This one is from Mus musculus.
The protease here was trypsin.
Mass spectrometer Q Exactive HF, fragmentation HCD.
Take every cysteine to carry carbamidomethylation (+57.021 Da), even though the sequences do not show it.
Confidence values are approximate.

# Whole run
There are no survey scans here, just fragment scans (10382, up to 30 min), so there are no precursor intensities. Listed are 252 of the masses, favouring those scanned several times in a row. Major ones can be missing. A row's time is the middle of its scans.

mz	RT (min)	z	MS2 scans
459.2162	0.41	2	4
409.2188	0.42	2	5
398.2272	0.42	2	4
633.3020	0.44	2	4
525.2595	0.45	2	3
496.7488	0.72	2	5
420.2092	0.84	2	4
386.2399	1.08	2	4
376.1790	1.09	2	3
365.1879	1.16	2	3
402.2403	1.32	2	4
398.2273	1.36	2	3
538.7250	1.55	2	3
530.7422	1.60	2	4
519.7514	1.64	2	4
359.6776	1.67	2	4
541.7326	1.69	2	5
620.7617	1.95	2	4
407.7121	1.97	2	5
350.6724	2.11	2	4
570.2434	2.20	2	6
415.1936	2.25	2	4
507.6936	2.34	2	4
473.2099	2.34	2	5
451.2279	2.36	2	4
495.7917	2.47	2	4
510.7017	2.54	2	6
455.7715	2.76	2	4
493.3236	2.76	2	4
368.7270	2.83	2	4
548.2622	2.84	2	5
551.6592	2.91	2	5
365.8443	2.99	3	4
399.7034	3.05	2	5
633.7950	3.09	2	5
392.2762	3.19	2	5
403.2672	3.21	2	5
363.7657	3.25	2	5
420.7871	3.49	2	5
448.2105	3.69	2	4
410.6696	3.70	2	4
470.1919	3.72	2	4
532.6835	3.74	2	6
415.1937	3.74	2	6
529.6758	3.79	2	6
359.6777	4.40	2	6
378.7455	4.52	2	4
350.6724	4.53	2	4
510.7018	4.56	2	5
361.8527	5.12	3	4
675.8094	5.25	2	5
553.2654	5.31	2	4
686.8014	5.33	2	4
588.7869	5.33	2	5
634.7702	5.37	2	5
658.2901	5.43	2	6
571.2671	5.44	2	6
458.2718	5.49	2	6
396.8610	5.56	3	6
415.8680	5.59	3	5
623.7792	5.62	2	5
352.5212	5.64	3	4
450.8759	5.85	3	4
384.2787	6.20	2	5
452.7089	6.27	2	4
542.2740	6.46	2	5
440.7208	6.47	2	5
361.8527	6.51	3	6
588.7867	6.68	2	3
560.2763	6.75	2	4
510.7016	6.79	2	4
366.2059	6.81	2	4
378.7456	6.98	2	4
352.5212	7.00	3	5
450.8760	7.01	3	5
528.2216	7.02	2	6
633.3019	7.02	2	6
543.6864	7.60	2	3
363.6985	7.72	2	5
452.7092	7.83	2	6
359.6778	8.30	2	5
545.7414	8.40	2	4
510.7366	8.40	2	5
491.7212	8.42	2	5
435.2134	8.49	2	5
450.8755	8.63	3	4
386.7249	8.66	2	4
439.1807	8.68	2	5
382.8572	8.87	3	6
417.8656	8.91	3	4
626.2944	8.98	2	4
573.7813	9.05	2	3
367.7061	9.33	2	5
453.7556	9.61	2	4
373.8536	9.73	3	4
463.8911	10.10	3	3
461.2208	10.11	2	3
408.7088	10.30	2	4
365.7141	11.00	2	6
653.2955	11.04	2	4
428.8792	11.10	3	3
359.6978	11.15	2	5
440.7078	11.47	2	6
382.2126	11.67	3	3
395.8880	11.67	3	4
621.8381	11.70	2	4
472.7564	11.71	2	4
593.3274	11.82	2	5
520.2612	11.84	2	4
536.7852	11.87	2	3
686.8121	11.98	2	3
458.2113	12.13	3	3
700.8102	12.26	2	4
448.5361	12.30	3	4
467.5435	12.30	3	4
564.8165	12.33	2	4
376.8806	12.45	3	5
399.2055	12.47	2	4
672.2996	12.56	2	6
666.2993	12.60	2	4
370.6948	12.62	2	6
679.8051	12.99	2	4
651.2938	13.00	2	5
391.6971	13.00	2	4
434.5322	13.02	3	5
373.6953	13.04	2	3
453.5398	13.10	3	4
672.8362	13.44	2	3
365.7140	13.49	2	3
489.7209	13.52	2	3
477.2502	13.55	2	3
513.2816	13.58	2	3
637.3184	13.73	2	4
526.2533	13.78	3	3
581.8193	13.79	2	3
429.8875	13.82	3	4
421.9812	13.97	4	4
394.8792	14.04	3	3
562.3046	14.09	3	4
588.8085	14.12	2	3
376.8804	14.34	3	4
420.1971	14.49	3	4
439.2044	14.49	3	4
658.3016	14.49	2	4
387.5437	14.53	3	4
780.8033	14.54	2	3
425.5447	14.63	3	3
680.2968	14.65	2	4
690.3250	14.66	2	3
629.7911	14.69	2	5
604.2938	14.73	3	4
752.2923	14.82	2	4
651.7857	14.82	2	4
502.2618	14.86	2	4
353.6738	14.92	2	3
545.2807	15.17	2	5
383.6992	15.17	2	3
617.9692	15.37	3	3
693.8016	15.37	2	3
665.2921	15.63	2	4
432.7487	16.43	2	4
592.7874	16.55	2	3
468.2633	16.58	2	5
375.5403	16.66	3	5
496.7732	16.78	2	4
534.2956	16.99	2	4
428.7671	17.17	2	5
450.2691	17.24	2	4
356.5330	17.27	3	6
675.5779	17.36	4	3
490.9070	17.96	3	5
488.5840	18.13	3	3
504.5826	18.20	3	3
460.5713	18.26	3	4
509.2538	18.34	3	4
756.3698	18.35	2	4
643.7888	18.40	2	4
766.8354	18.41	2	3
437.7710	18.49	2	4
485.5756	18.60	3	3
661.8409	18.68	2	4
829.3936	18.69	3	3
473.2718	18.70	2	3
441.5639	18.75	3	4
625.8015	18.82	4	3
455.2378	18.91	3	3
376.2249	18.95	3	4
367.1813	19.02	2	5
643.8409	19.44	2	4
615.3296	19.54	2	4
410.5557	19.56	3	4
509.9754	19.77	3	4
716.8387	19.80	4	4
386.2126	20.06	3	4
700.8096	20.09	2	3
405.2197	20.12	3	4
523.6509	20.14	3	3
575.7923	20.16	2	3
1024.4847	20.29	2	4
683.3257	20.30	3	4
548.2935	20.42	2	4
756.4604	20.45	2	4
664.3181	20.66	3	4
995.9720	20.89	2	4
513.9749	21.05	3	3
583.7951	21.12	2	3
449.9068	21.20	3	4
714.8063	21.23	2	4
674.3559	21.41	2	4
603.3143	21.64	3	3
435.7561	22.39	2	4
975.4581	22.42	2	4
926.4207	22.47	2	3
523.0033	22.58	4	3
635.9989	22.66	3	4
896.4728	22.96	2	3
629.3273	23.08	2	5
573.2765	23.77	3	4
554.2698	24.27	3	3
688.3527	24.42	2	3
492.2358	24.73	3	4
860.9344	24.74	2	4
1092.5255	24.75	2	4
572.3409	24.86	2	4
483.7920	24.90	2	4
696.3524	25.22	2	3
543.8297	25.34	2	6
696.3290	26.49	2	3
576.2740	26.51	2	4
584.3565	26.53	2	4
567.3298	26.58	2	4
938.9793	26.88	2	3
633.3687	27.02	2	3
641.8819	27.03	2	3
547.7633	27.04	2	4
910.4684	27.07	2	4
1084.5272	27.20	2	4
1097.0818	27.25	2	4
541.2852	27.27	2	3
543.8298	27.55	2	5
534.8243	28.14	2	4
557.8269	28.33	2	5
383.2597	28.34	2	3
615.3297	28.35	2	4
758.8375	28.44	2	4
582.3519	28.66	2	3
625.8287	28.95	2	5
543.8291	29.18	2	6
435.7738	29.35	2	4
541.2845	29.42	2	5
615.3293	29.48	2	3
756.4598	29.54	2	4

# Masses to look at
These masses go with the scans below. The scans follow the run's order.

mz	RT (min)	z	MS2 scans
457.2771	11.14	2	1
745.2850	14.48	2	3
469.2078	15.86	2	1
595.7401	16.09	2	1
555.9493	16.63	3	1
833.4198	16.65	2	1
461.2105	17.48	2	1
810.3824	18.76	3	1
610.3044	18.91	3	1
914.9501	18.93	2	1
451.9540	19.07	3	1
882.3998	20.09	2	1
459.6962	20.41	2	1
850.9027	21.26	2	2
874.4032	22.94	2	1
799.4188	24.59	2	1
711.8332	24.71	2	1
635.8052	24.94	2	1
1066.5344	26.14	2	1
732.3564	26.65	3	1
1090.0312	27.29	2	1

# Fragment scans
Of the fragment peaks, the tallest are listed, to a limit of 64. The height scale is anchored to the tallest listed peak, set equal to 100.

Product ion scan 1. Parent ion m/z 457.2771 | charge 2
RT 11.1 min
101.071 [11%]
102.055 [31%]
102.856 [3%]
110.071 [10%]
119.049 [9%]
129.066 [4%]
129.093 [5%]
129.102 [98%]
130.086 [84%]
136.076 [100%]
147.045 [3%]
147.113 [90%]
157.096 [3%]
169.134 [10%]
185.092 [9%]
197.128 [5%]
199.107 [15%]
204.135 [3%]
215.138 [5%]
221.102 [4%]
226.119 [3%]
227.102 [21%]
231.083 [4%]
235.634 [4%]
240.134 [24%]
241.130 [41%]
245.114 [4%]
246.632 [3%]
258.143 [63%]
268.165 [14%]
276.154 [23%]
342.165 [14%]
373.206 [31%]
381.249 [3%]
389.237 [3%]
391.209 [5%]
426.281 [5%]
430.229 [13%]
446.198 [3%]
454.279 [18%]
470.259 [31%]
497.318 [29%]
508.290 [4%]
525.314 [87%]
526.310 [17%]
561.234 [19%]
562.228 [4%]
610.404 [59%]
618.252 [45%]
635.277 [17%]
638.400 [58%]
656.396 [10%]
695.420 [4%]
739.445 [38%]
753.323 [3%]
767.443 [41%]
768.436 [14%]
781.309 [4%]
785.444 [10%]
Peak annotations: 102.055 E immonium; 129.102 y1-18; 130.086 y1-17; 147.113 y1; 169.134 internal PV-28; 197.128 internal PV; 241.130 b2-17; 258.143 y2-18; 268.165 internal PVA; 276.154 y2; 381.249 internal PVAL; 389.237 y3; 426.281 a4; 454.279 b4; 497.318 a5; 508.290 b5-17; 525.314 b5; 610.404 a6; 638.400 b6; 656.396 y6; 739.445 a7; 767.443 b7
Ranked matches:
* TRPVALEK: 0.99

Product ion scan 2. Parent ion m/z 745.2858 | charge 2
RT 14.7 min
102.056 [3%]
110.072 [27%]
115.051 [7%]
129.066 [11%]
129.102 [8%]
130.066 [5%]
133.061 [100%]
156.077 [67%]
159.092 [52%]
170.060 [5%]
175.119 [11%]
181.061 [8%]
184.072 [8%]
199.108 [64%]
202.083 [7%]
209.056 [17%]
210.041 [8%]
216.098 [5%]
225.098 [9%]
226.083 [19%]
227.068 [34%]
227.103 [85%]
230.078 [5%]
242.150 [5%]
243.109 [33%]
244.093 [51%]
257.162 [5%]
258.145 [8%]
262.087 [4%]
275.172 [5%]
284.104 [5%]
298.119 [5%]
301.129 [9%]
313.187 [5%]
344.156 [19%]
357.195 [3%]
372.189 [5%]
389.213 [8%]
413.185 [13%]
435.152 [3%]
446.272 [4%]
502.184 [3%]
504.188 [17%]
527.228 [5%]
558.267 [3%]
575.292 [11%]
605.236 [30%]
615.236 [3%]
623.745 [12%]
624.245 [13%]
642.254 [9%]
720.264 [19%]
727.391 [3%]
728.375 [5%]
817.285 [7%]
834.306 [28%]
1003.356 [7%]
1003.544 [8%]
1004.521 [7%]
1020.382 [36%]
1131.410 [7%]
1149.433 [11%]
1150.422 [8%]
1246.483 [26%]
Peak annotations: 102.056 E immonium; 110.072 H immonium; 156.077 y1; 159.092 W immonium; 199.108 internal PE-28; 202.083 internal ND-28; 216.098 a2; 225.098 y2-18; 226.083 b2-18; 227.068 b2-17; 227.103 internal PE; 230.078 internal ND; 243.109 y2; 244.093 b2; 262.087 internal TC; 301.129 internal WN; 344.156 y3; 413.185 internal PEW; 502.184 y8-17(2+); 504.188 y4; 527.228 internal PEWN; 605.236 y5; 615.236 y10-17(2+); 623.745 y10(2+); 624.245 y10(2+)+i; 642.254 internal PEWND; 720.264 y6; 817.285 y7-17; 834.306 y7; 1003.356 y8-17; 1020.382 y8; 1131.410 y9-18; 1149.433 y9; 1246.483 y10
Ranked matches:
* DQPEWNDTCTSH: 0.99

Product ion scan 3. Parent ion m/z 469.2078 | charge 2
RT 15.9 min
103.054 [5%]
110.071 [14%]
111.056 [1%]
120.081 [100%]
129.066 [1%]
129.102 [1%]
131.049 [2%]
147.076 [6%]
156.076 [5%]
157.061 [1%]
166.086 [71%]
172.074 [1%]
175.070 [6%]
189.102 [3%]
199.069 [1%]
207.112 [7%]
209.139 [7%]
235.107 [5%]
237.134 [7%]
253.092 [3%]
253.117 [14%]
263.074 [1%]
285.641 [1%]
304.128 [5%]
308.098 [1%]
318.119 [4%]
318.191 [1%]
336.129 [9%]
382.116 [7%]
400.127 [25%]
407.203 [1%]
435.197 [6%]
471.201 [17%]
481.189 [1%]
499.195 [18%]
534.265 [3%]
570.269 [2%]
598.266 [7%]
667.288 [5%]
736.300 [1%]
Peak annotations: 110.071 H immonium; 120.081 F immonium; 147.076 internal SS-28; 157.061 internal SS-18; 166.086 y1; 175.070 internal SS; 199.069 b2-64; 209.139 internal HV-28; 235.107 y2-18; 237.134 internal HV; 253.092 internal DH; 253.117 y2; 336.129 b3-64; 382.116 b3-18; 400.127 b3; 435.197 b4-64; 471.201 a4; 481.189 b4-18; 499.195 b4; 534.265 b5-64; 570.269 a5; 598.266 b5; 667.288 b6-18
Ranked matches:
* M[Oxidation]DHVVSSF: 0.98

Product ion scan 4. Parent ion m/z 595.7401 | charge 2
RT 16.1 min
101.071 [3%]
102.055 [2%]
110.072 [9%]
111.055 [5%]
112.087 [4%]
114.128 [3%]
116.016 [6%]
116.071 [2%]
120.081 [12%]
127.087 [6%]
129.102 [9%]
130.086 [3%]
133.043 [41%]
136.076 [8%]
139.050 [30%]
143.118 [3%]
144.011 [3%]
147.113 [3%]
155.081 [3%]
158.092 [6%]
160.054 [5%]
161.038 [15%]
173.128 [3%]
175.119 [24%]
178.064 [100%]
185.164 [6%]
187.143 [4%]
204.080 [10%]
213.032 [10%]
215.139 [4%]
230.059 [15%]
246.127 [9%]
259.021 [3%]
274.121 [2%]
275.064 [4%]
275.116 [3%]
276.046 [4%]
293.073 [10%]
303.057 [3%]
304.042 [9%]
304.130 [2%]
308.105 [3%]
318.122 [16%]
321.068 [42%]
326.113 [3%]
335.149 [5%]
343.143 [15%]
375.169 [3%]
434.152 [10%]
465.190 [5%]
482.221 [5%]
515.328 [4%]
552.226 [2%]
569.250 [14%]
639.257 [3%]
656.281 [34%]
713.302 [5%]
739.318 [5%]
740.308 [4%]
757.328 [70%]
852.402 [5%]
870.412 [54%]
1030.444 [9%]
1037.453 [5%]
Peak annotations: 112.087 R-17 immonium; 120.081 F immonium; 133.043 a1; 158.092 y1-17; 175.119 y1; 187.143 internal LT-28; 215.139 internal LT; 246.127 internal CL-28; 274.121 internal CL; 293.073 a2; 303.057 b2-18; 308.105 internal FC; 318.122 y2-17; 321.068 b2; 335.149 y2; 375.169 internal CLT; 434.152 b3; 465.190 y3-17; 482.221 y3; 552.226 y4-17; 569.250 y4; 639.257 y5-17; 656.281 y5; 739.318 y6-18; 740.308 y6-17; 757.328 y6; 852.402 y7-18; 870.412 y7; 1030.444 y8
Ranked matches:
* CCLTSSFCR: 0.99

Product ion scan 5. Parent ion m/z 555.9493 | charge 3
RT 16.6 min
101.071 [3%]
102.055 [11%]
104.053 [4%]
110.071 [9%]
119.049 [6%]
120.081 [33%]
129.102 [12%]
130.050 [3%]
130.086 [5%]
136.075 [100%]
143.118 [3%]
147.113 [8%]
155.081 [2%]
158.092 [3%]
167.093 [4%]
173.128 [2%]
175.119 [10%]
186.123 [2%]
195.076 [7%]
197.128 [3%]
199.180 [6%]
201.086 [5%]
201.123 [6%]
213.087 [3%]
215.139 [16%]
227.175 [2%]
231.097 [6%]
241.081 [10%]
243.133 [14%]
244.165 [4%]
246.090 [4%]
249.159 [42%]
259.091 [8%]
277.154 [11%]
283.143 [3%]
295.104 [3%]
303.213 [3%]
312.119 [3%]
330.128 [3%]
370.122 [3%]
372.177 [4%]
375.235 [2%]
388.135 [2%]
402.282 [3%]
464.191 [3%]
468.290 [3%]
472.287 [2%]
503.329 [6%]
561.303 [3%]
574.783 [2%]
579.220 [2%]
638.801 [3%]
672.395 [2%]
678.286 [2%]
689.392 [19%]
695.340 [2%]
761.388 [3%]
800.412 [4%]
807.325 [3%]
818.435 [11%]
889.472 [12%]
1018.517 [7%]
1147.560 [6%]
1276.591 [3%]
Peak annotations: 102.055 E immonium; 129.102 y1-18; 130.086 y1-17; 136.075 Y immonium; 147.113 y1; 173.128 internal TV-28; 199.180 internal LL-28; 201.086 internal EA; 201.123 internal TV; 213.087 internal ET-18; 215.139 internal LE-28; 227.175 internal LL; 231.097 internal ET; 241.081 internal EE-18; 243.133 internal LE; 249.159 a2; 259.091 internal EE; 277.154 b2; 303.213 y2; 312.119 internal EEA-18; 330.128 internal EEA; 370.122 internal EEE-18; 372.177 internal LEE; 388.135 internal EEE; 402.282 y3; 503.329 y4; 638.801 y11(2+); 689.392 y6; 695.340 y12(2+); 818.435 y7; 889.472 y8; 1018.517 y9; 1147.560 y10; 1276.591 y11
Ranked matches:
* YLLEEEAEGETVRK: 0.99

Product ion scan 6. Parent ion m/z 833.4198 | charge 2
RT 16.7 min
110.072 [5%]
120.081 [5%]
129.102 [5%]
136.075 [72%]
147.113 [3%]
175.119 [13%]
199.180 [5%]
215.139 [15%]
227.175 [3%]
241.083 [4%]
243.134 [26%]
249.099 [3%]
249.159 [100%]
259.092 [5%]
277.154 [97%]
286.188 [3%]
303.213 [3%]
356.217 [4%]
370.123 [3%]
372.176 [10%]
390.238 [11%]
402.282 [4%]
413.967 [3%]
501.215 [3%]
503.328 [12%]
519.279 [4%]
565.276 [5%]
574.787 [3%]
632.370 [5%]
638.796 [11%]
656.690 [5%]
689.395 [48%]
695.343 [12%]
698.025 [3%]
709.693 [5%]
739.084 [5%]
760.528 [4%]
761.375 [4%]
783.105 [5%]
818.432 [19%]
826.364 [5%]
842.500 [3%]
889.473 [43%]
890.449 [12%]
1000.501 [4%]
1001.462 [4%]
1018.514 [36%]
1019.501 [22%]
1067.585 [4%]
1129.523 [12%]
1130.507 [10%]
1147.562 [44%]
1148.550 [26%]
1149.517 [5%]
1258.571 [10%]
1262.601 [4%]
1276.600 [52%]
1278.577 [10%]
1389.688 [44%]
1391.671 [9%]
The same neutral mass as scan 5, at another charge and at about the same time. The peaks in common include scan 5's y6, y7, y8, y9, y10, y11, y11(2+) and y12(2+).
Peak annotations: 129.102 y1-18; 136.075 Y immonium; 147.113 y1; 199.180 internal LL-28; 215.139 internal LE-28; 227.175 internal LL; 241.083 internal EE-18; 243.134 internal LE; 249.159 a2; 259.092 internal EE; 277.154 b2; 286.188 y2-17; 303.213 y2; 356.217 internal LLE; 372.176 internal LEE; 390.238 b3; 402.282 y3; 501.215 internal LEEE; 503.328 y4; 519.279 b4; 565.276 y10-18(2+); 632.370 y5; 638.796 y11(2+); 689.395 y6; 695.343 y12(2+); 818.432 y7; 889.473 y8; 1000.501 y9-18; 1018.514 y9; 1147.562 y10; 1276.600 y11; 1389.688 y12
Ranked matches:
* YLLEEEAEGETVRK: 0.99

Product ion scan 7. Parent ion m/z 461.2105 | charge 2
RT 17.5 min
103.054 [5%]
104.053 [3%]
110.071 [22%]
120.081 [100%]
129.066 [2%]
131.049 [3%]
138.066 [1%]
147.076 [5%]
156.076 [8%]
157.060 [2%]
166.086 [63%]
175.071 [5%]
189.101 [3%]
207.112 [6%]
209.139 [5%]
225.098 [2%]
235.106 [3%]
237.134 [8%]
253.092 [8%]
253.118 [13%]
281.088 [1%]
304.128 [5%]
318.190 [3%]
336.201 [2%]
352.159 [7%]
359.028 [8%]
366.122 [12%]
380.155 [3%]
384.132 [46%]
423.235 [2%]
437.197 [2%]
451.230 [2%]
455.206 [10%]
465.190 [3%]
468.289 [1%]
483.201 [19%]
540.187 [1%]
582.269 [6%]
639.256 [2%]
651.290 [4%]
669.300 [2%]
Relative to scan 3, the neutral mass is about 15.99 Da lighter. Recurring here: scan 3's y1 and y2. Moved by the same mass: scan 3's b3 to 384.132, b4 to 483.201, b5 to 582.269.
Peak annotations: 104.053 M immonium; 110.071 H immonium; 120.081 F immonium; 147.076 internal SS-28; 157.060 internal SS-18; 166.086 y1; 175.071 internal SS; 209.139 internal HV-28; 225.098 internal DH-28; 235.106 y2-18; 237.134 internal HV; 253.092 internal DH; 253.118 y2; 336.201 internal HVV; 352.159 internal DHV; 366.122 b3-18; 384.132 b3; 423.235 internal HVVS; 451.230 internal DHVV; 455.206 a4; 465.190 b4-18; 483.201 b4; 582.269 b5; 651.290 b6-18; 669.300 b6
Ranked matches:
* MDHVVSSF: 0.98

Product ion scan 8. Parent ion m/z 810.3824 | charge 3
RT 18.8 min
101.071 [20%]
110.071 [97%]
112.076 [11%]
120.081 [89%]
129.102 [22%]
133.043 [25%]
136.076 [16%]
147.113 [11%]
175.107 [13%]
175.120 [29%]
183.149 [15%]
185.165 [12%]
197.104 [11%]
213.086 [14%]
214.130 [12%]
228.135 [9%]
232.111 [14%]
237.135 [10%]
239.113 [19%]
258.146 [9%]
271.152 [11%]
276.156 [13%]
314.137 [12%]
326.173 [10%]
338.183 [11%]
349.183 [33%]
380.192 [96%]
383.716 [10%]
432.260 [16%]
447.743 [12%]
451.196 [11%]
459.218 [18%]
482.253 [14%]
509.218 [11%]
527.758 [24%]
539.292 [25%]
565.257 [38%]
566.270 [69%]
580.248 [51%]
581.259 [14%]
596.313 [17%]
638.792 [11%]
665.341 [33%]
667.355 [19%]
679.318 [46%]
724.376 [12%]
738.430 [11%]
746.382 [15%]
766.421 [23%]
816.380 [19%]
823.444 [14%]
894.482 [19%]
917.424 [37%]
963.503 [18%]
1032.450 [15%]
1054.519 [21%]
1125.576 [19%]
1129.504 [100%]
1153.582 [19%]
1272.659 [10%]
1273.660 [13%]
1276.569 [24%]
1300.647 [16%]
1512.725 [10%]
Peak annotations: 101.071 Q immonium; 110.071 H immonium; 120.081 F immonium; 133.043 C(cam) immonium; 175.120 y1; 197.104 b2-17; 213.086 internal PD; 214.130 b2; 228.135 internal QV; 237.135 internal HV; 239.113 internal TH; 314.137 internal PDT; 326.173 internal PLD; 338.183 internal THV; 349.183 y3; 383.716 b7(2+); 447.743 b8(2+); 451.196 internal PDTH; 459.218 y8(2+); 509.218 y4; 527.758 b9(2+); 539.292 b5; 565.257 y10(2+); 580.248 y5; 638.792 y11(2+); 667.355 b6; 679.318 y6; 738.430 a7; 766.421 b7; 816.380 y7; 894.482 b8; 917.424 y8; 1032.450 y9; 1054.519 b9; 1129.504 y10; 1153.582 b10; 1272.659 a11; 1273.660 a11+i; 1276.569 y11; 1300.647 b11; 1512.725 b13
Ranked matches:
* GRPLDQVQCVFPDTHVACSSR: 0.99

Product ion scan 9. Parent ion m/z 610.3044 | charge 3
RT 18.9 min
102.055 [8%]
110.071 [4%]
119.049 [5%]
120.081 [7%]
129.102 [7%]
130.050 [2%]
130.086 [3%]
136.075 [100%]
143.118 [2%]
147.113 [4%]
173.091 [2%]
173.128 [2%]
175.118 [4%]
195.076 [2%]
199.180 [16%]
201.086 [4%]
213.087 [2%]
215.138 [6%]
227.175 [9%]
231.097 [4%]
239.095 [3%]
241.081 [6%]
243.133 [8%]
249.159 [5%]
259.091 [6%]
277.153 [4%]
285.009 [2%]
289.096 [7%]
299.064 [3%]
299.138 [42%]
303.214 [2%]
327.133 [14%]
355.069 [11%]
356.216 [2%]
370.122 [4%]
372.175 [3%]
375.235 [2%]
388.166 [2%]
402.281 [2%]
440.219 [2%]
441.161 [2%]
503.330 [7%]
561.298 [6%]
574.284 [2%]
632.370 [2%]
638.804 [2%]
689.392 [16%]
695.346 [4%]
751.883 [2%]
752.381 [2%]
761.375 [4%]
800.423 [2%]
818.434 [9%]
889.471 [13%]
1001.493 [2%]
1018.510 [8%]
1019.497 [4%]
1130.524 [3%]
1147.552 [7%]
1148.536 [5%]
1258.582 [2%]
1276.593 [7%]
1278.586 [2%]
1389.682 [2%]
Against scan 5, the neutral mass is about 163.07 Da heavier. Shared peaks include that scan's y6, y7, y8, y9, y10, y11, y11(2+) and y12(2+). Shifted by that mass: that scan's b2 to 440.219 (b3 here).
Peak annotations: 102.055 E immonium; 129.102 y1-18; 130.086 y1-17; 136.075 Y immonium; 147.113 y1; 173.091 internal EA-28; 199.180 internal LL-28; 201.086 internal EA; 213.087 internal ET-18; 215.138 internal LE-28; 227.175 internal LL; 231.097 internal ET; 241.081 internal EE-18; 243.133 internal LE; 249.159 internal YL-28; 259.091 internal EE; 277.153 internal YL; 299.138 a2; 303.214 y2; 327.133 b2; 356.216 internal LLE; 372.175 internal LEE; 402.281 y3; 440.219 b3; 503.330 y4; 574.284 y10(2+); 632.370 y5; 638.804 y11(2+); 689.392 y6; 695.346 y12(2+); 751.883 y13(2+); 752.381 y13(2+)+i; 800.423 y7-18; 818.434 y7; 889.471 y8; 1001.493 y9-17; 1018.510 y9; 1130.524 y10-17; 1147.552 y10; 1258.582 y11-18; 1276.593 y11; 1389.682 y12
Ranked matches:
* YYLLEEEAEGETVRK: 0.99

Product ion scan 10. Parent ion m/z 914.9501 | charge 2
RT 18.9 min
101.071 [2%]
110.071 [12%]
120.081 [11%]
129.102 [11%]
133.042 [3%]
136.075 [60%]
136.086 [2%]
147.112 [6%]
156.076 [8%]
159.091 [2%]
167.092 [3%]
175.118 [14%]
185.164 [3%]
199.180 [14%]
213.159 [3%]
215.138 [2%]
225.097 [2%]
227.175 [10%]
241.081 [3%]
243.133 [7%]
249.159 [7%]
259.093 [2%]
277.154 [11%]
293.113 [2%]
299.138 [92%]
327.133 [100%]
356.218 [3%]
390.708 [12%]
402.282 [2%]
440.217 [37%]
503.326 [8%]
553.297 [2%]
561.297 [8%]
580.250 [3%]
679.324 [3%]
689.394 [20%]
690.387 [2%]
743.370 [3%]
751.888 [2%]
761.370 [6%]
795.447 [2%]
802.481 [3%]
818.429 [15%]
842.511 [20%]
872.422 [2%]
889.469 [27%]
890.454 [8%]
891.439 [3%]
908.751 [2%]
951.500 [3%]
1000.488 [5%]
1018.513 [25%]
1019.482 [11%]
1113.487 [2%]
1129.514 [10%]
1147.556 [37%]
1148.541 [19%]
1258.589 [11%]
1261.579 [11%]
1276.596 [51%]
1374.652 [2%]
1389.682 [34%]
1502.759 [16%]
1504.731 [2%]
The same neutral mass as scan 9, in a different charge state and at about the same time. Recurring here: that scan's y6, y7, y8, y9, y10, y11, y12 and y13(2+).
Peak annotations: 129.102 y1-18; 136.075 Y immonium; 147.112 y1; 199.180 internal LL-28; 215.138 internal LE-28; 227.175 internal LL; 241.081 internal EE-18; 243.133 internal LE; 249.159 internal YL-28; 259.093 internal EE; 277.154 internal YL; 299.138 a2; 327.133 b2; 356.218 internal LLE; 402.282 y3; 440.217 b3; 503.326 y4; 553.297 b4; 689.394 y6; 743.370 y13-17(2+); 751.888 y13(2+); 818.429 y7; 889.469 y8; 1018.513 y9; 1147.556 y10; 1258.589 y11-18; 1276.596 y11; 1389.682 y12; 1502.759 y13
Ranked matches:
* YYLLEEEAEGETVRK: 0.99

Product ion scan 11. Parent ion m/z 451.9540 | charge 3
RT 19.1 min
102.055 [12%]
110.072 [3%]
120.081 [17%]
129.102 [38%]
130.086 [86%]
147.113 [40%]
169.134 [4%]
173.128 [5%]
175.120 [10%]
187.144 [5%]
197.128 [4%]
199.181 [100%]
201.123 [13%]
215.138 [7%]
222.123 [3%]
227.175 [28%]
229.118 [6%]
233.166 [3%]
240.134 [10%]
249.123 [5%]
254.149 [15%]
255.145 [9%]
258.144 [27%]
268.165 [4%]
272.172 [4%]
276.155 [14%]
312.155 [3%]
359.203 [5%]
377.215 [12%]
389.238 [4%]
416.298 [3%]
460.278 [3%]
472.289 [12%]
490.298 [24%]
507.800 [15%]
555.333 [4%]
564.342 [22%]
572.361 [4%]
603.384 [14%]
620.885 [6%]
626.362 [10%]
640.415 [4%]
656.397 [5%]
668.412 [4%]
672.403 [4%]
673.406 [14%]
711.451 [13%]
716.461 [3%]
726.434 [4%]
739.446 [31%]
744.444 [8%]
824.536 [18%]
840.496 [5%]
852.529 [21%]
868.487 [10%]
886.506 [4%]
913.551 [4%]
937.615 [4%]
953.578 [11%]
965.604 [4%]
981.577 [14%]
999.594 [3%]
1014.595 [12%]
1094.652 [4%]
Against scan 1, the neutral mass is about 440.30 Da heavier. The peaks in common include that scan's y1, y2, y3 and y6.
Peak annotations: 102.055 E immonium; 129.102 y1-18; 130.086 y1-17; 147.113 y1; 169.134 internal PV-28; 187.144 internal IT-28; 197.128 internal PV; 199.181 a2; 215.138 internal IT; 227.175 b2; 258.144 y2-18; 268.165 internal PVA; 276.155 y2; 359.203 internal TTR; 389.238 y3; 460.278 y4; 472.289 internal ITTR; 507.800 y9(2+); 555.333 y10-18(2+); 564.342 y10(2+); 620.885 y11(2+); 656.397 y6; 913.551 y8; 1014.595 y9
Ranked matches:
* LLITTRPVALEK: 0.99

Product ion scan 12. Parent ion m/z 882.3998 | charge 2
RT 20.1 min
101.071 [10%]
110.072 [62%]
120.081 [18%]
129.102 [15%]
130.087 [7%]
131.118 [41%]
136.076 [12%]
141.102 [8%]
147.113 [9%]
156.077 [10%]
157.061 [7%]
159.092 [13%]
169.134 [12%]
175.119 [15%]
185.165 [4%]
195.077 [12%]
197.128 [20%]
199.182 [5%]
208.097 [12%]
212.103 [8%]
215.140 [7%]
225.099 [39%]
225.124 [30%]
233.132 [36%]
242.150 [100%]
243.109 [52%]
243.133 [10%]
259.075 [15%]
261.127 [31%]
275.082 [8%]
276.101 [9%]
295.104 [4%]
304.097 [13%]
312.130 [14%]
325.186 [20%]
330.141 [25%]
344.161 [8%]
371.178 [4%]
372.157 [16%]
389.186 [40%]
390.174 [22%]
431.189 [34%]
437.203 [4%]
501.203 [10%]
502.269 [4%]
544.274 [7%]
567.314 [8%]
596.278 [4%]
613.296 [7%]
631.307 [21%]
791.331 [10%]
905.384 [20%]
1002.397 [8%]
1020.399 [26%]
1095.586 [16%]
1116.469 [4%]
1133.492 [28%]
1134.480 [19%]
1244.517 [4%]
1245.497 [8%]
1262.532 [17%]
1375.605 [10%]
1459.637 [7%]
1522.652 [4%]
Peak annotations: 101.071 Q immonium; 110.072 H immonium; 197.128 internal LT-18; 215.140 internal LT; 225.099 y2-18; 225.124 b2-17; 233.132 internal M[Oxidation]L-28; 242.150 b2; 243.109 y2; 243.133 internal LE; 261.127 internal M[Oxidation]L; 275.082 internal NC; 276.101 internal QM[Oxidation]; 312.130 y3-18; 325.186 b3-64; 330.141 y3; 371.178 b3-18; 372.157 b3-17; 389.186 b3; 431.189 y4; 502.269 b4; 544.274 y5; 567.314 b5-64; 613.296 b5-18; 631.307 b5; 791.331 y7; 905.384 y8; 1002.397 y9-18; 1020.399 y9; 1116.469 b9-17; 1133.492 b9; 1244.517 y11-18; 1245.497 y11-17; 1262.532 y11; 1375.605 y12; 1522.652 y13
Ranked matches:
* LQM[Oxidation]LELDNCSLTSHS: 0.99

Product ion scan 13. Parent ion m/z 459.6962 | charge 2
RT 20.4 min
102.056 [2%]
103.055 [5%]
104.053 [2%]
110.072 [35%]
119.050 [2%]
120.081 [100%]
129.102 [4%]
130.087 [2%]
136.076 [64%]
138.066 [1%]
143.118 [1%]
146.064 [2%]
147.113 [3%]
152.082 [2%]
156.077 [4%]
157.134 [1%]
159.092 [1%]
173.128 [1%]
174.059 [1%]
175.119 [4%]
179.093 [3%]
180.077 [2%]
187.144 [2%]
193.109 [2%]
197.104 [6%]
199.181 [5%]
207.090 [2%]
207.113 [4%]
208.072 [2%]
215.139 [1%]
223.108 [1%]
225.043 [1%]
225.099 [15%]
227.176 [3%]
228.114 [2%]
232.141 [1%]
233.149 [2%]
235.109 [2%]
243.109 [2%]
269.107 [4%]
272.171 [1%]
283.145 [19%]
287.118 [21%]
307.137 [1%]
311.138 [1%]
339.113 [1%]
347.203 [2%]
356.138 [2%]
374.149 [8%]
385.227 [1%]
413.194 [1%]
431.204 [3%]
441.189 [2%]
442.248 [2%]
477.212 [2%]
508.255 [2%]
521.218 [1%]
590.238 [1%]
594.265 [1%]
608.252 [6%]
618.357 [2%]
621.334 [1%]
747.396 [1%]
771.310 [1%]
Peak annotations: 104.053 M immonium; 110.072 H immonium; 120.081 F immonium; 136.076 Y immonium; 197.104 internal SH-28; 207.090 internal SH-18; 207.113 internal SF-28; 225.099 internal SH; 235.109 internal SF; 269.107 y2-18; 283.145 a2; 287.118 y2; 311.138 b2; 356.138 y3-18; 374.149 y3; 521.218 y4; 590.238 y5-18; 608.252 y5; 771.310 y6
Ranked matches:
* FYSFSHM: 0.80
* other: 0.20

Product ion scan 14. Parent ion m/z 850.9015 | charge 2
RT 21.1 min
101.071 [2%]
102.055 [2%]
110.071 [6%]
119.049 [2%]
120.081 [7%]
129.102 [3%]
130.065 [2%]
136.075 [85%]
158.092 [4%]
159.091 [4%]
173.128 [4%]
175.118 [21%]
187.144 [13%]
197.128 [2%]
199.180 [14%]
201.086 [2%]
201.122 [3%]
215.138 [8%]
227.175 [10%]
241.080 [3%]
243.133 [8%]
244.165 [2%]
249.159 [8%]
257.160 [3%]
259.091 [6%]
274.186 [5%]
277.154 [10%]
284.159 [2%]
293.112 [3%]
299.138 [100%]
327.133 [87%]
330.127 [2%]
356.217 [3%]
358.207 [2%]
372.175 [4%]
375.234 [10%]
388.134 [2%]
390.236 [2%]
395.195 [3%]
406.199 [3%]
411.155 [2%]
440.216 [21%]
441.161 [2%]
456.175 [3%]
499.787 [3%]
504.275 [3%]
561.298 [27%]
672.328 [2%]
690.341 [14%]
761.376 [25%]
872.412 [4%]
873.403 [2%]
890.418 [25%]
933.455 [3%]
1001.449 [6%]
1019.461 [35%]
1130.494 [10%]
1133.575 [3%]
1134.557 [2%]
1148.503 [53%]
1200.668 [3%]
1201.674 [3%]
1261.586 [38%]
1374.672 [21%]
Relative to scan 10, the neutral mass is about 128.10 Da lighter. The peaks in common include scan 10's b2 and b3. Moved by the same mass: scan 10's y3 to 274.186 (y2 here), y4 to 375.234 (y3 here), y6 to 561.298 (y5 here), y7 to 690.341 (y6 here), y8 to 761.376 (y7 here).
Peak annotations: 102.055 E immonium; 136.075 Y immonium; 158.092 y1-17; 173.128 internal TV-28; 175.118 y1; 199.180 internal LL-28; 201.086 internal EA; 201.122 internal TV; 215.138 internal LE-28; 227.175 internal LL; 241.080 internal EE-18; 243.133 internal LE; 249.159 internal YL-28; 257.160 y2-17; 259.091 internal EE; 274.186 y2; 277.154 internal YL; 299.138 a2; 327.133 b2; 330.127 internal EEA; 356.217 internal LLE; 358.207 y3-17; 372.175 internal LEE; 375.234 y3; 388.134 internal EEE; 390.236 internal YLL; 440.216 b3; 504.275 y4; 561.298 y5; 672.328 y6-18; 690.341 y6; 761.376 y7; 872.412 y8-18; 890.418 y8; 1001.449 y9-18; 1019.461 y9; 1130.494 y10-18; 1148.503 y10; 1261.586 y11; 1374.672 y12
Ranked matches:
* YYLLEEEAEGETVR: 0.99

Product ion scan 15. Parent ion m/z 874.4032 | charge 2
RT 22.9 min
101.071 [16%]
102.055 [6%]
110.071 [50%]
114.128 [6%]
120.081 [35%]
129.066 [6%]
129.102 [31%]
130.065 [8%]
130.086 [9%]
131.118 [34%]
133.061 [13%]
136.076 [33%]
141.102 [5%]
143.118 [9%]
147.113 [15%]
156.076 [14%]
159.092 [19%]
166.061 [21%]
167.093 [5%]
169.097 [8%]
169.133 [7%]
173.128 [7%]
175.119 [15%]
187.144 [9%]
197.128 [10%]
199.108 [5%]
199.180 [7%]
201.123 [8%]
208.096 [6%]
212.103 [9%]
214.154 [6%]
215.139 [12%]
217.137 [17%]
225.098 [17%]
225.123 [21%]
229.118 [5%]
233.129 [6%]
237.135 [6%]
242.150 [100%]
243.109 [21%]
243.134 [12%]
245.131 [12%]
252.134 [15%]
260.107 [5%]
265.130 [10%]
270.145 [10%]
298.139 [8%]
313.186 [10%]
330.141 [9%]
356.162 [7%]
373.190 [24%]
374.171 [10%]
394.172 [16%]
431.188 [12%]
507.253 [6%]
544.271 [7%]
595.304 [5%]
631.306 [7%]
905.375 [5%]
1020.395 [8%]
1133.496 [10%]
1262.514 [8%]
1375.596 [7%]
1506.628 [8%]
Against scan 12, the neutral mass is about 15.99 Da lighter. Shared peaks include scan 12's y2, y3, y4, y5, y8, y9, y11 and y12. Shifted by that mass: scan 12's b3 to 373.190.
Peak annotations: 101.071 Q immonium; 102.055 E immonium; 110.071 H immonium; 214.154 a2; 225.098 y2-18; 225.123 b2-17; 242.150 b2; 243.109 y2; 330.141 y3; 356.162 b3-17; 373.190 b3; 374.171 internal MLE; 431.188 y4; 544.271 y5; 631.306 y6; 905.375 y8; 1020.395 y9; 1133.496 y10; 1262.514 y11; 1375.596 y12
Ranked matches:
* LQMLELDNCSLTSHS: 0.99

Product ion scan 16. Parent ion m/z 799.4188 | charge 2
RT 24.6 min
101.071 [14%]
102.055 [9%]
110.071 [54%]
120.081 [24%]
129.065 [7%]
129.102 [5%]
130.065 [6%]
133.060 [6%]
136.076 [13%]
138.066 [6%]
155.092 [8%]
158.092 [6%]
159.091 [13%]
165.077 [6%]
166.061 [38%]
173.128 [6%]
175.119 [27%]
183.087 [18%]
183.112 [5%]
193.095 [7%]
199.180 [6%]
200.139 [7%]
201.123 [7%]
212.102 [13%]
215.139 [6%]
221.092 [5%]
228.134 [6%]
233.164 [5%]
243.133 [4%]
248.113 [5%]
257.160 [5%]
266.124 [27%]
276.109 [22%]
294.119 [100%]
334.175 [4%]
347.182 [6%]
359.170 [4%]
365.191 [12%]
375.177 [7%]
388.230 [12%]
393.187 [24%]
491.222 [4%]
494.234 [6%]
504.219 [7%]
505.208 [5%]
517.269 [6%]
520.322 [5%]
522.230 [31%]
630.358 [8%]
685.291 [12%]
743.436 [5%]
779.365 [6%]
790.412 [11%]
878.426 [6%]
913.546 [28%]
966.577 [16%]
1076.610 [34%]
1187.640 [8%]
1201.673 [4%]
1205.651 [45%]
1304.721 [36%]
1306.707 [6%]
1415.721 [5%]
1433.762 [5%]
Peak annotations: 101.071 Q immonium; 102.055 E immonium; 110.071 H immonium; 136.076 Y immonium; 138.066 a1; 158.092 y1-17; 166.061 b1; 175.119 y1; 200.139 internal QV-28; 215.139 internal LE-28; 228.134 internal QV; 243.133 internal LE; 257.160 y2-17; 266.124 a2; 276.109 b2-18; 294.119 b2; 334.175 internal YLG; 365.191 a3; 375.177 b3-18; 388.230 y3; 393.187 b3; 494.234 a4; 504.219 b4-18; 505.208 b4-17; 517.269 y4; 522.230 b4; 630.358 y5; 685.291 b5; 743.436 y6; 790.412 p-18(2+); 913.546 y8; 1076.610 y9; 1187.640 y10-18; 1205.651 y10; 1304.721 y11
Ranked matches:
* [Formyl]-HQVEYLGLLENVR: 0.90

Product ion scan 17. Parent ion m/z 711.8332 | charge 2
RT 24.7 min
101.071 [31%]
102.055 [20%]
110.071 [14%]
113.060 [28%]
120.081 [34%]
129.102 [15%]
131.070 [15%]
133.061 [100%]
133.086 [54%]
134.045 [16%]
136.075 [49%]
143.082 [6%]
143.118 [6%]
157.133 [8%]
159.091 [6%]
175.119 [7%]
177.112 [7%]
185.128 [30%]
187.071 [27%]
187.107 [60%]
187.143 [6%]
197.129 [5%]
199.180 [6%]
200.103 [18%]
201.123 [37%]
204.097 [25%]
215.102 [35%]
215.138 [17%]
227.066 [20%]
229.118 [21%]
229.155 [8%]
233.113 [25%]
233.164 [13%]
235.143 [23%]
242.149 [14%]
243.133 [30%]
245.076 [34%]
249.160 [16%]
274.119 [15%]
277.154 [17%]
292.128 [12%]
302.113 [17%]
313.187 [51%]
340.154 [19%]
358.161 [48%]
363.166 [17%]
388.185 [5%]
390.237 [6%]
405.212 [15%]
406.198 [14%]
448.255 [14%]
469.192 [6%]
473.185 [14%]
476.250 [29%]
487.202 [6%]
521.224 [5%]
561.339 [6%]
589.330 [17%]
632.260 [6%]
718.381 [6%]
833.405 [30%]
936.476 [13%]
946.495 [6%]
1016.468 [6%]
Peak annotations: 101.071 Q immonium; 102.055 E immonium; 134.045 y1; 136.075 Y immonium; 157.133 a2; 185.128 b2; 215.102 y2-18; 233.113 y2; 313.187 b3; 358.161 internal LED; 363.166 internal AQY; 388.185 internal YLE-18; 405.212 internal QYL; 406.198 internal YLE; 448.255 a4; 473.185 internal DLED; 476.250 b4; 487.202 internal EDLE; 521.224 internal YLED; 561.339 a5; 589.330 b5; 718.381 b6; 833.405 b7; 946.495 b8
Ranked matches:
* LAQYLEDLEDVD: 0.99

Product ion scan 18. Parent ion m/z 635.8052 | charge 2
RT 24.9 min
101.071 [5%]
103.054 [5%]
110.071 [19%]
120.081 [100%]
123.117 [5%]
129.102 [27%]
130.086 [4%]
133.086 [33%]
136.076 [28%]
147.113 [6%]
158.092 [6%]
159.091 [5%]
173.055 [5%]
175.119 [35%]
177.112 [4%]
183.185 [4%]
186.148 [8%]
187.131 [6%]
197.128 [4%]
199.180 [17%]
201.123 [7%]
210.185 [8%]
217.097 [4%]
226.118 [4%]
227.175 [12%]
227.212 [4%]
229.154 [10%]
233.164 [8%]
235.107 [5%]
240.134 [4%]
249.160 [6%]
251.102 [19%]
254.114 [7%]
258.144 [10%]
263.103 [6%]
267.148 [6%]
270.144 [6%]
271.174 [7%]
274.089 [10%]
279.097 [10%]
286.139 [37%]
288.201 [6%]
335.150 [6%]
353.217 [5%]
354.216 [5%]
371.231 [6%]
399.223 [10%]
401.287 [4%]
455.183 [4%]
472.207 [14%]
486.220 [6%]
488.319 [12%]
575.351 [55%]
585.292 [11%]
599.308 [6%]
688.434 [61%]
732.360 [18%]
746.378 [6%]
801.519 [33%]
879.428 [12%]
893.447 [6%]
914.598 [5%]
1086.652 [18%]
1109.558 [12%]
Peak annotations: 110.071 H immonium; 120.081 F immonium; 136.076 Y immonium; 158.092 y1-17; 175.119 y1; 251.102 a2; 279.097 b2; 335.150 y2; 455.183 y3-17; 472.207 y3; 585.292 y4; 732.360 y5; 879.428 y6
Ranked matches:
* DYLFFIHCR: 0.99

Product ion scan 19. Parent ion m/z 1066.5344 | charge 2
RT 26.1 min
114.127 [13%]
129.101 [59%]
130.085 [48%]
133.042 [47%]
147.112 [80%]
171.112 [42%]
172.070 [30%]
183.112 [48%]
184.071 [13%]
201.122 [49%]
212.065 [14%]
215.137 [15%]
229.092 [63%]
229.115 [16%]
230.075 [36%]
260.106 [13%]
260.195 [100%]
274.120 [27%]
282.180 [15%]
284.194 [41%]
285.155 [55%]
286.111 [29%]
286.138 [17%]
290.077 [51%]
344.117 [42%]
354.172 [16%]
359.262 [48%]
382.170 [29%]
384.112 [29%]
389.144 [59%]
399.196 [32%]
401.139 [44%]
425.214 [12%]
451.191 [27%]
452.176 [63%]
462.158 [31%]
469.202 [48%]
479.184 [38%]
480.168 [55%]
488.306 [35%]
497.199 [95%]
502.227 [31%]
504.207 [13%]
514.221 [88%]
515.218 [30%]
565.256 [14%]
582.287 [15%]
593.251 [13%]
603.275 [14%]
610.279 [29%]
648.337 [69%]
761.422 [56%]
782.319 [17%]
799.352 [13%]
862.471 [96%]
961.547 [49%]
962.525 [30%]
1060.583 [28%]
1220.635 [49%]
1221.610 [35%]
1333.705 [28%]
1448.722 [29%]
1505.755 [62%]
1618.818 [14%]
Peak annotations: 129.101 y1-18; 130.085 y1-17; 133.042 C(cam) immonium; 147.112 y1; 171.112 b2; 172.070 internal GN; 183.112 internal VT-18; 201.122 internal VT; 215.137 internal TL; 229.092 internal NN; 229.115 internal DL; 230.075 internal ND; 260.106 internal CV; 260.195 y2; 274.120 internal LC; 285.155 b3; 286.111 internal GNN; 286.138 internal DLG; 290.077 internal CE; 344.117 internal NND; 359.262 y3; 382.170 b4-17; 389.144 internal DLC; 399.196 b4; 401.139 internal GNND; 488.306 y4; 497.199 b5-17; 502.227 internal LCEV; 504.207 internal TLCE; 514.221 b5; 610.279 b6-17; 648.337 y5; 761.422 y6; 782.319 b8-17; 799.352 b8; 862.471 y7; 961.547 y8; 1060.583 y9; 1220.635 y10; 1333.705 y11; 1448.722 y12; 1505.755 y13; 1618.818 y14
Ranked matches:
* LGNNDLGDLCVVTLCEVLK: 0.99

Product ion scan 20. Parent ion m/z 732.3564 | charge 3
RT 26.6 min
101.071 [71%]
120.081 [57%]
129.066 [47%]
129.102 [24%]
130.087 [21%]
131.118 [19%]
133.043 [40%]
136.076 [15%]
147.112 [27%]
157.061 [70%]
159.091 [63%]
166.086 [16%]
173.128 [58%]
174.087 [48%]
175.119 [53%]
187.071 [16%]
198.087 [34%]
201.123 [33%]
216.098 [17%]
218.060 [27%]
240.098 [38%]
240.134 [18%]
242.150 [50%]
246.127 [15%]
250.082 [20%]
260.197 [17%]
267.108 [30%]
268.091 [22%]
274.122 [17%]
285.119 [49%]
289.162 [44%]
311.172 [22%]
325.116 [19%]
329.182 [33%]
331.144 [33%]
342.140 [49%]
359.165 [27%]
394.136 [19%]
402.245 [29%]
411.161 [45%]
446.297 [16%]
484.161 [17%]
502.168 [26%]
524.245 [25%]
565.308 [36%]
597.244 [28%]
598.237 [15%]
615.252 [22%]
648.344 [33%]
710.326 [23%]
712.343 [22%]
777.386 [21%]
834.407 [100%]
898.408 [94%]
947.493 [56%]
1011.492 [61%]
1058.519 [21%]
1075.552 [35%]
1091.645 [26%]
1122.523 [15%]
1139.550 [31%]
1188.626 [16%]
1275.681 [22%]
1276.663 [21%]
Peak annotations: 101.071 Q immonium; 129.066 a1; 133.043 C(cam) immonium; 136.076 Y immonium; 157.061 b1; 175.119 y1; 267.108 b2-18; 268.091 b2-17; 285.119 b2; 289.162 y2; 311.172 internal LQS-18; 325.116 b3-17; 329.182 internal LQS; 331.144 internal GCL; 342.140 b3; 402.245 y3; 484.161 b4-18; 502.168 b4; 565.308 y4; 597.244 b5-18; 615.252 b5; 648.344 y5-64; 710.326 b6-18; 712.343 y5; 777.386 y6-64; 834.407 y7-64; 898.408 y7; 947.493 y8-64; 1011.492 y8; 1075.552 y9-64; 1122.523 y9-17; 1139.550 y9
Ranked matches:
* [Formyl]-QQGCLLQSLQLGEM[Oxidation]YLNR: 0.90

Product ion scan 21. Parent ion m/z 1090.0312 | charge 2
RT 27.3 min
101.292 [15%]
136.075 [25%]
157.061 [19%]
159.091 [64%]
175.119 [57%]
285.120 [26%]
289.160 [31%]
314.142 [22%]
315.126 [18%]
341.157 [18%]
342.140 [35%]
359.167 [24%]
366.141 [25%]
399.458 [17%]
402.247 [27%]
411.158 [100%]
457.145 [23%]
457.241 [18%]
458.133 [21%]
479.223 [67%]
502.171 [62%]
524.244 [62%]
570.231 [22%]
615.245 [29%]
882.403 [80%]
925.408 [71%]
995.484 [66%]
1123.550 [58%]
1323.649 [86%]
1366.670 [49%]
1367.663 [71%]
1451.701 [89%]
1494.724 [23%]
Compared with scan 20, this peptide measures about 16.00 Da lighter. The peaks in common include scan 20's b1, b2, b3, b4, b5, y1, y2 and y3. Shifted by that mass: scan 20's y7 to 882.403, y8 to 995.484, y9 to 1123.550.
Peak annotations: 136.075 Y immonium; 157.061 b1; 175.119 y1; 285.120 b2; 289.160 y2; 314.142 a3; 342.140 b3; 402.247 y3; 457.241 internal QSLQ; 502.171 b4; 615.245 b5; 882.403 y7; 925.408 b8-18; 995.484 y8; 1123.550 y9; 1323.649 y11
Ranked matches:
* [Formyl]-QQGCLLQSLQLGEMYLNR: 0.90

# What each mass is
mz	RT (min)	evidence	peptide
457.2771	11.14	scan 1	TRPVALEK
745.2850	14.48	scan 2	DQPEWNDTCTSH
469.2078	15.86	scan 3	M[Oxidation]DHVVSSF
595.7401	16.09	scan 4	CCLTSSFCR
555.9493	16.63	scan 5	YLLEEEAEGETVRK
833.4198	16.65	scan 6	YLLEEEAEGETVRK
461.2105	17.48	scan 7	MDHVVSSF
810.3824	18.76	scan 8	GRPLDQVQCVFPDTHVACSSR
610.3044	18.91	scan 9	YYLLEEEAEGETVRK
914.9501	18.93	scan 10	YYLLEEEAEGETVRK
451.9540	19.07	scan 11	LLITTRPVALEK
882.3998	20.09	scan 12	LQM[Oxidation]LELDNCSLTSHS
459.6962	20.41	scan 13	FYSFSHM (uncertain)
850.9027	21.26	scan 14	YYLLEEEAEGETVR
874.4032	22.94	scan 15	LQMLELDNCSLTSHS
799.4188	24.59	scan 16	[Formyl]-HQVEYLGLLENVR
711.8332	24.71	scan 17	LAQYLEDLEDVD
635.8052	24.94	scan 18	DYLFFIHCR
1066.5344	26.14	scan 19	LGNNDLGDLCVVTLCEVLK
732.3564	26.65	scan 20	[Formyl]-QQGCLLQSLQLGEM[Oxidation]YLNR
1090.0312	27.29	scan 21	[Formyl]-QQGCLLQSLQLGEMYLNR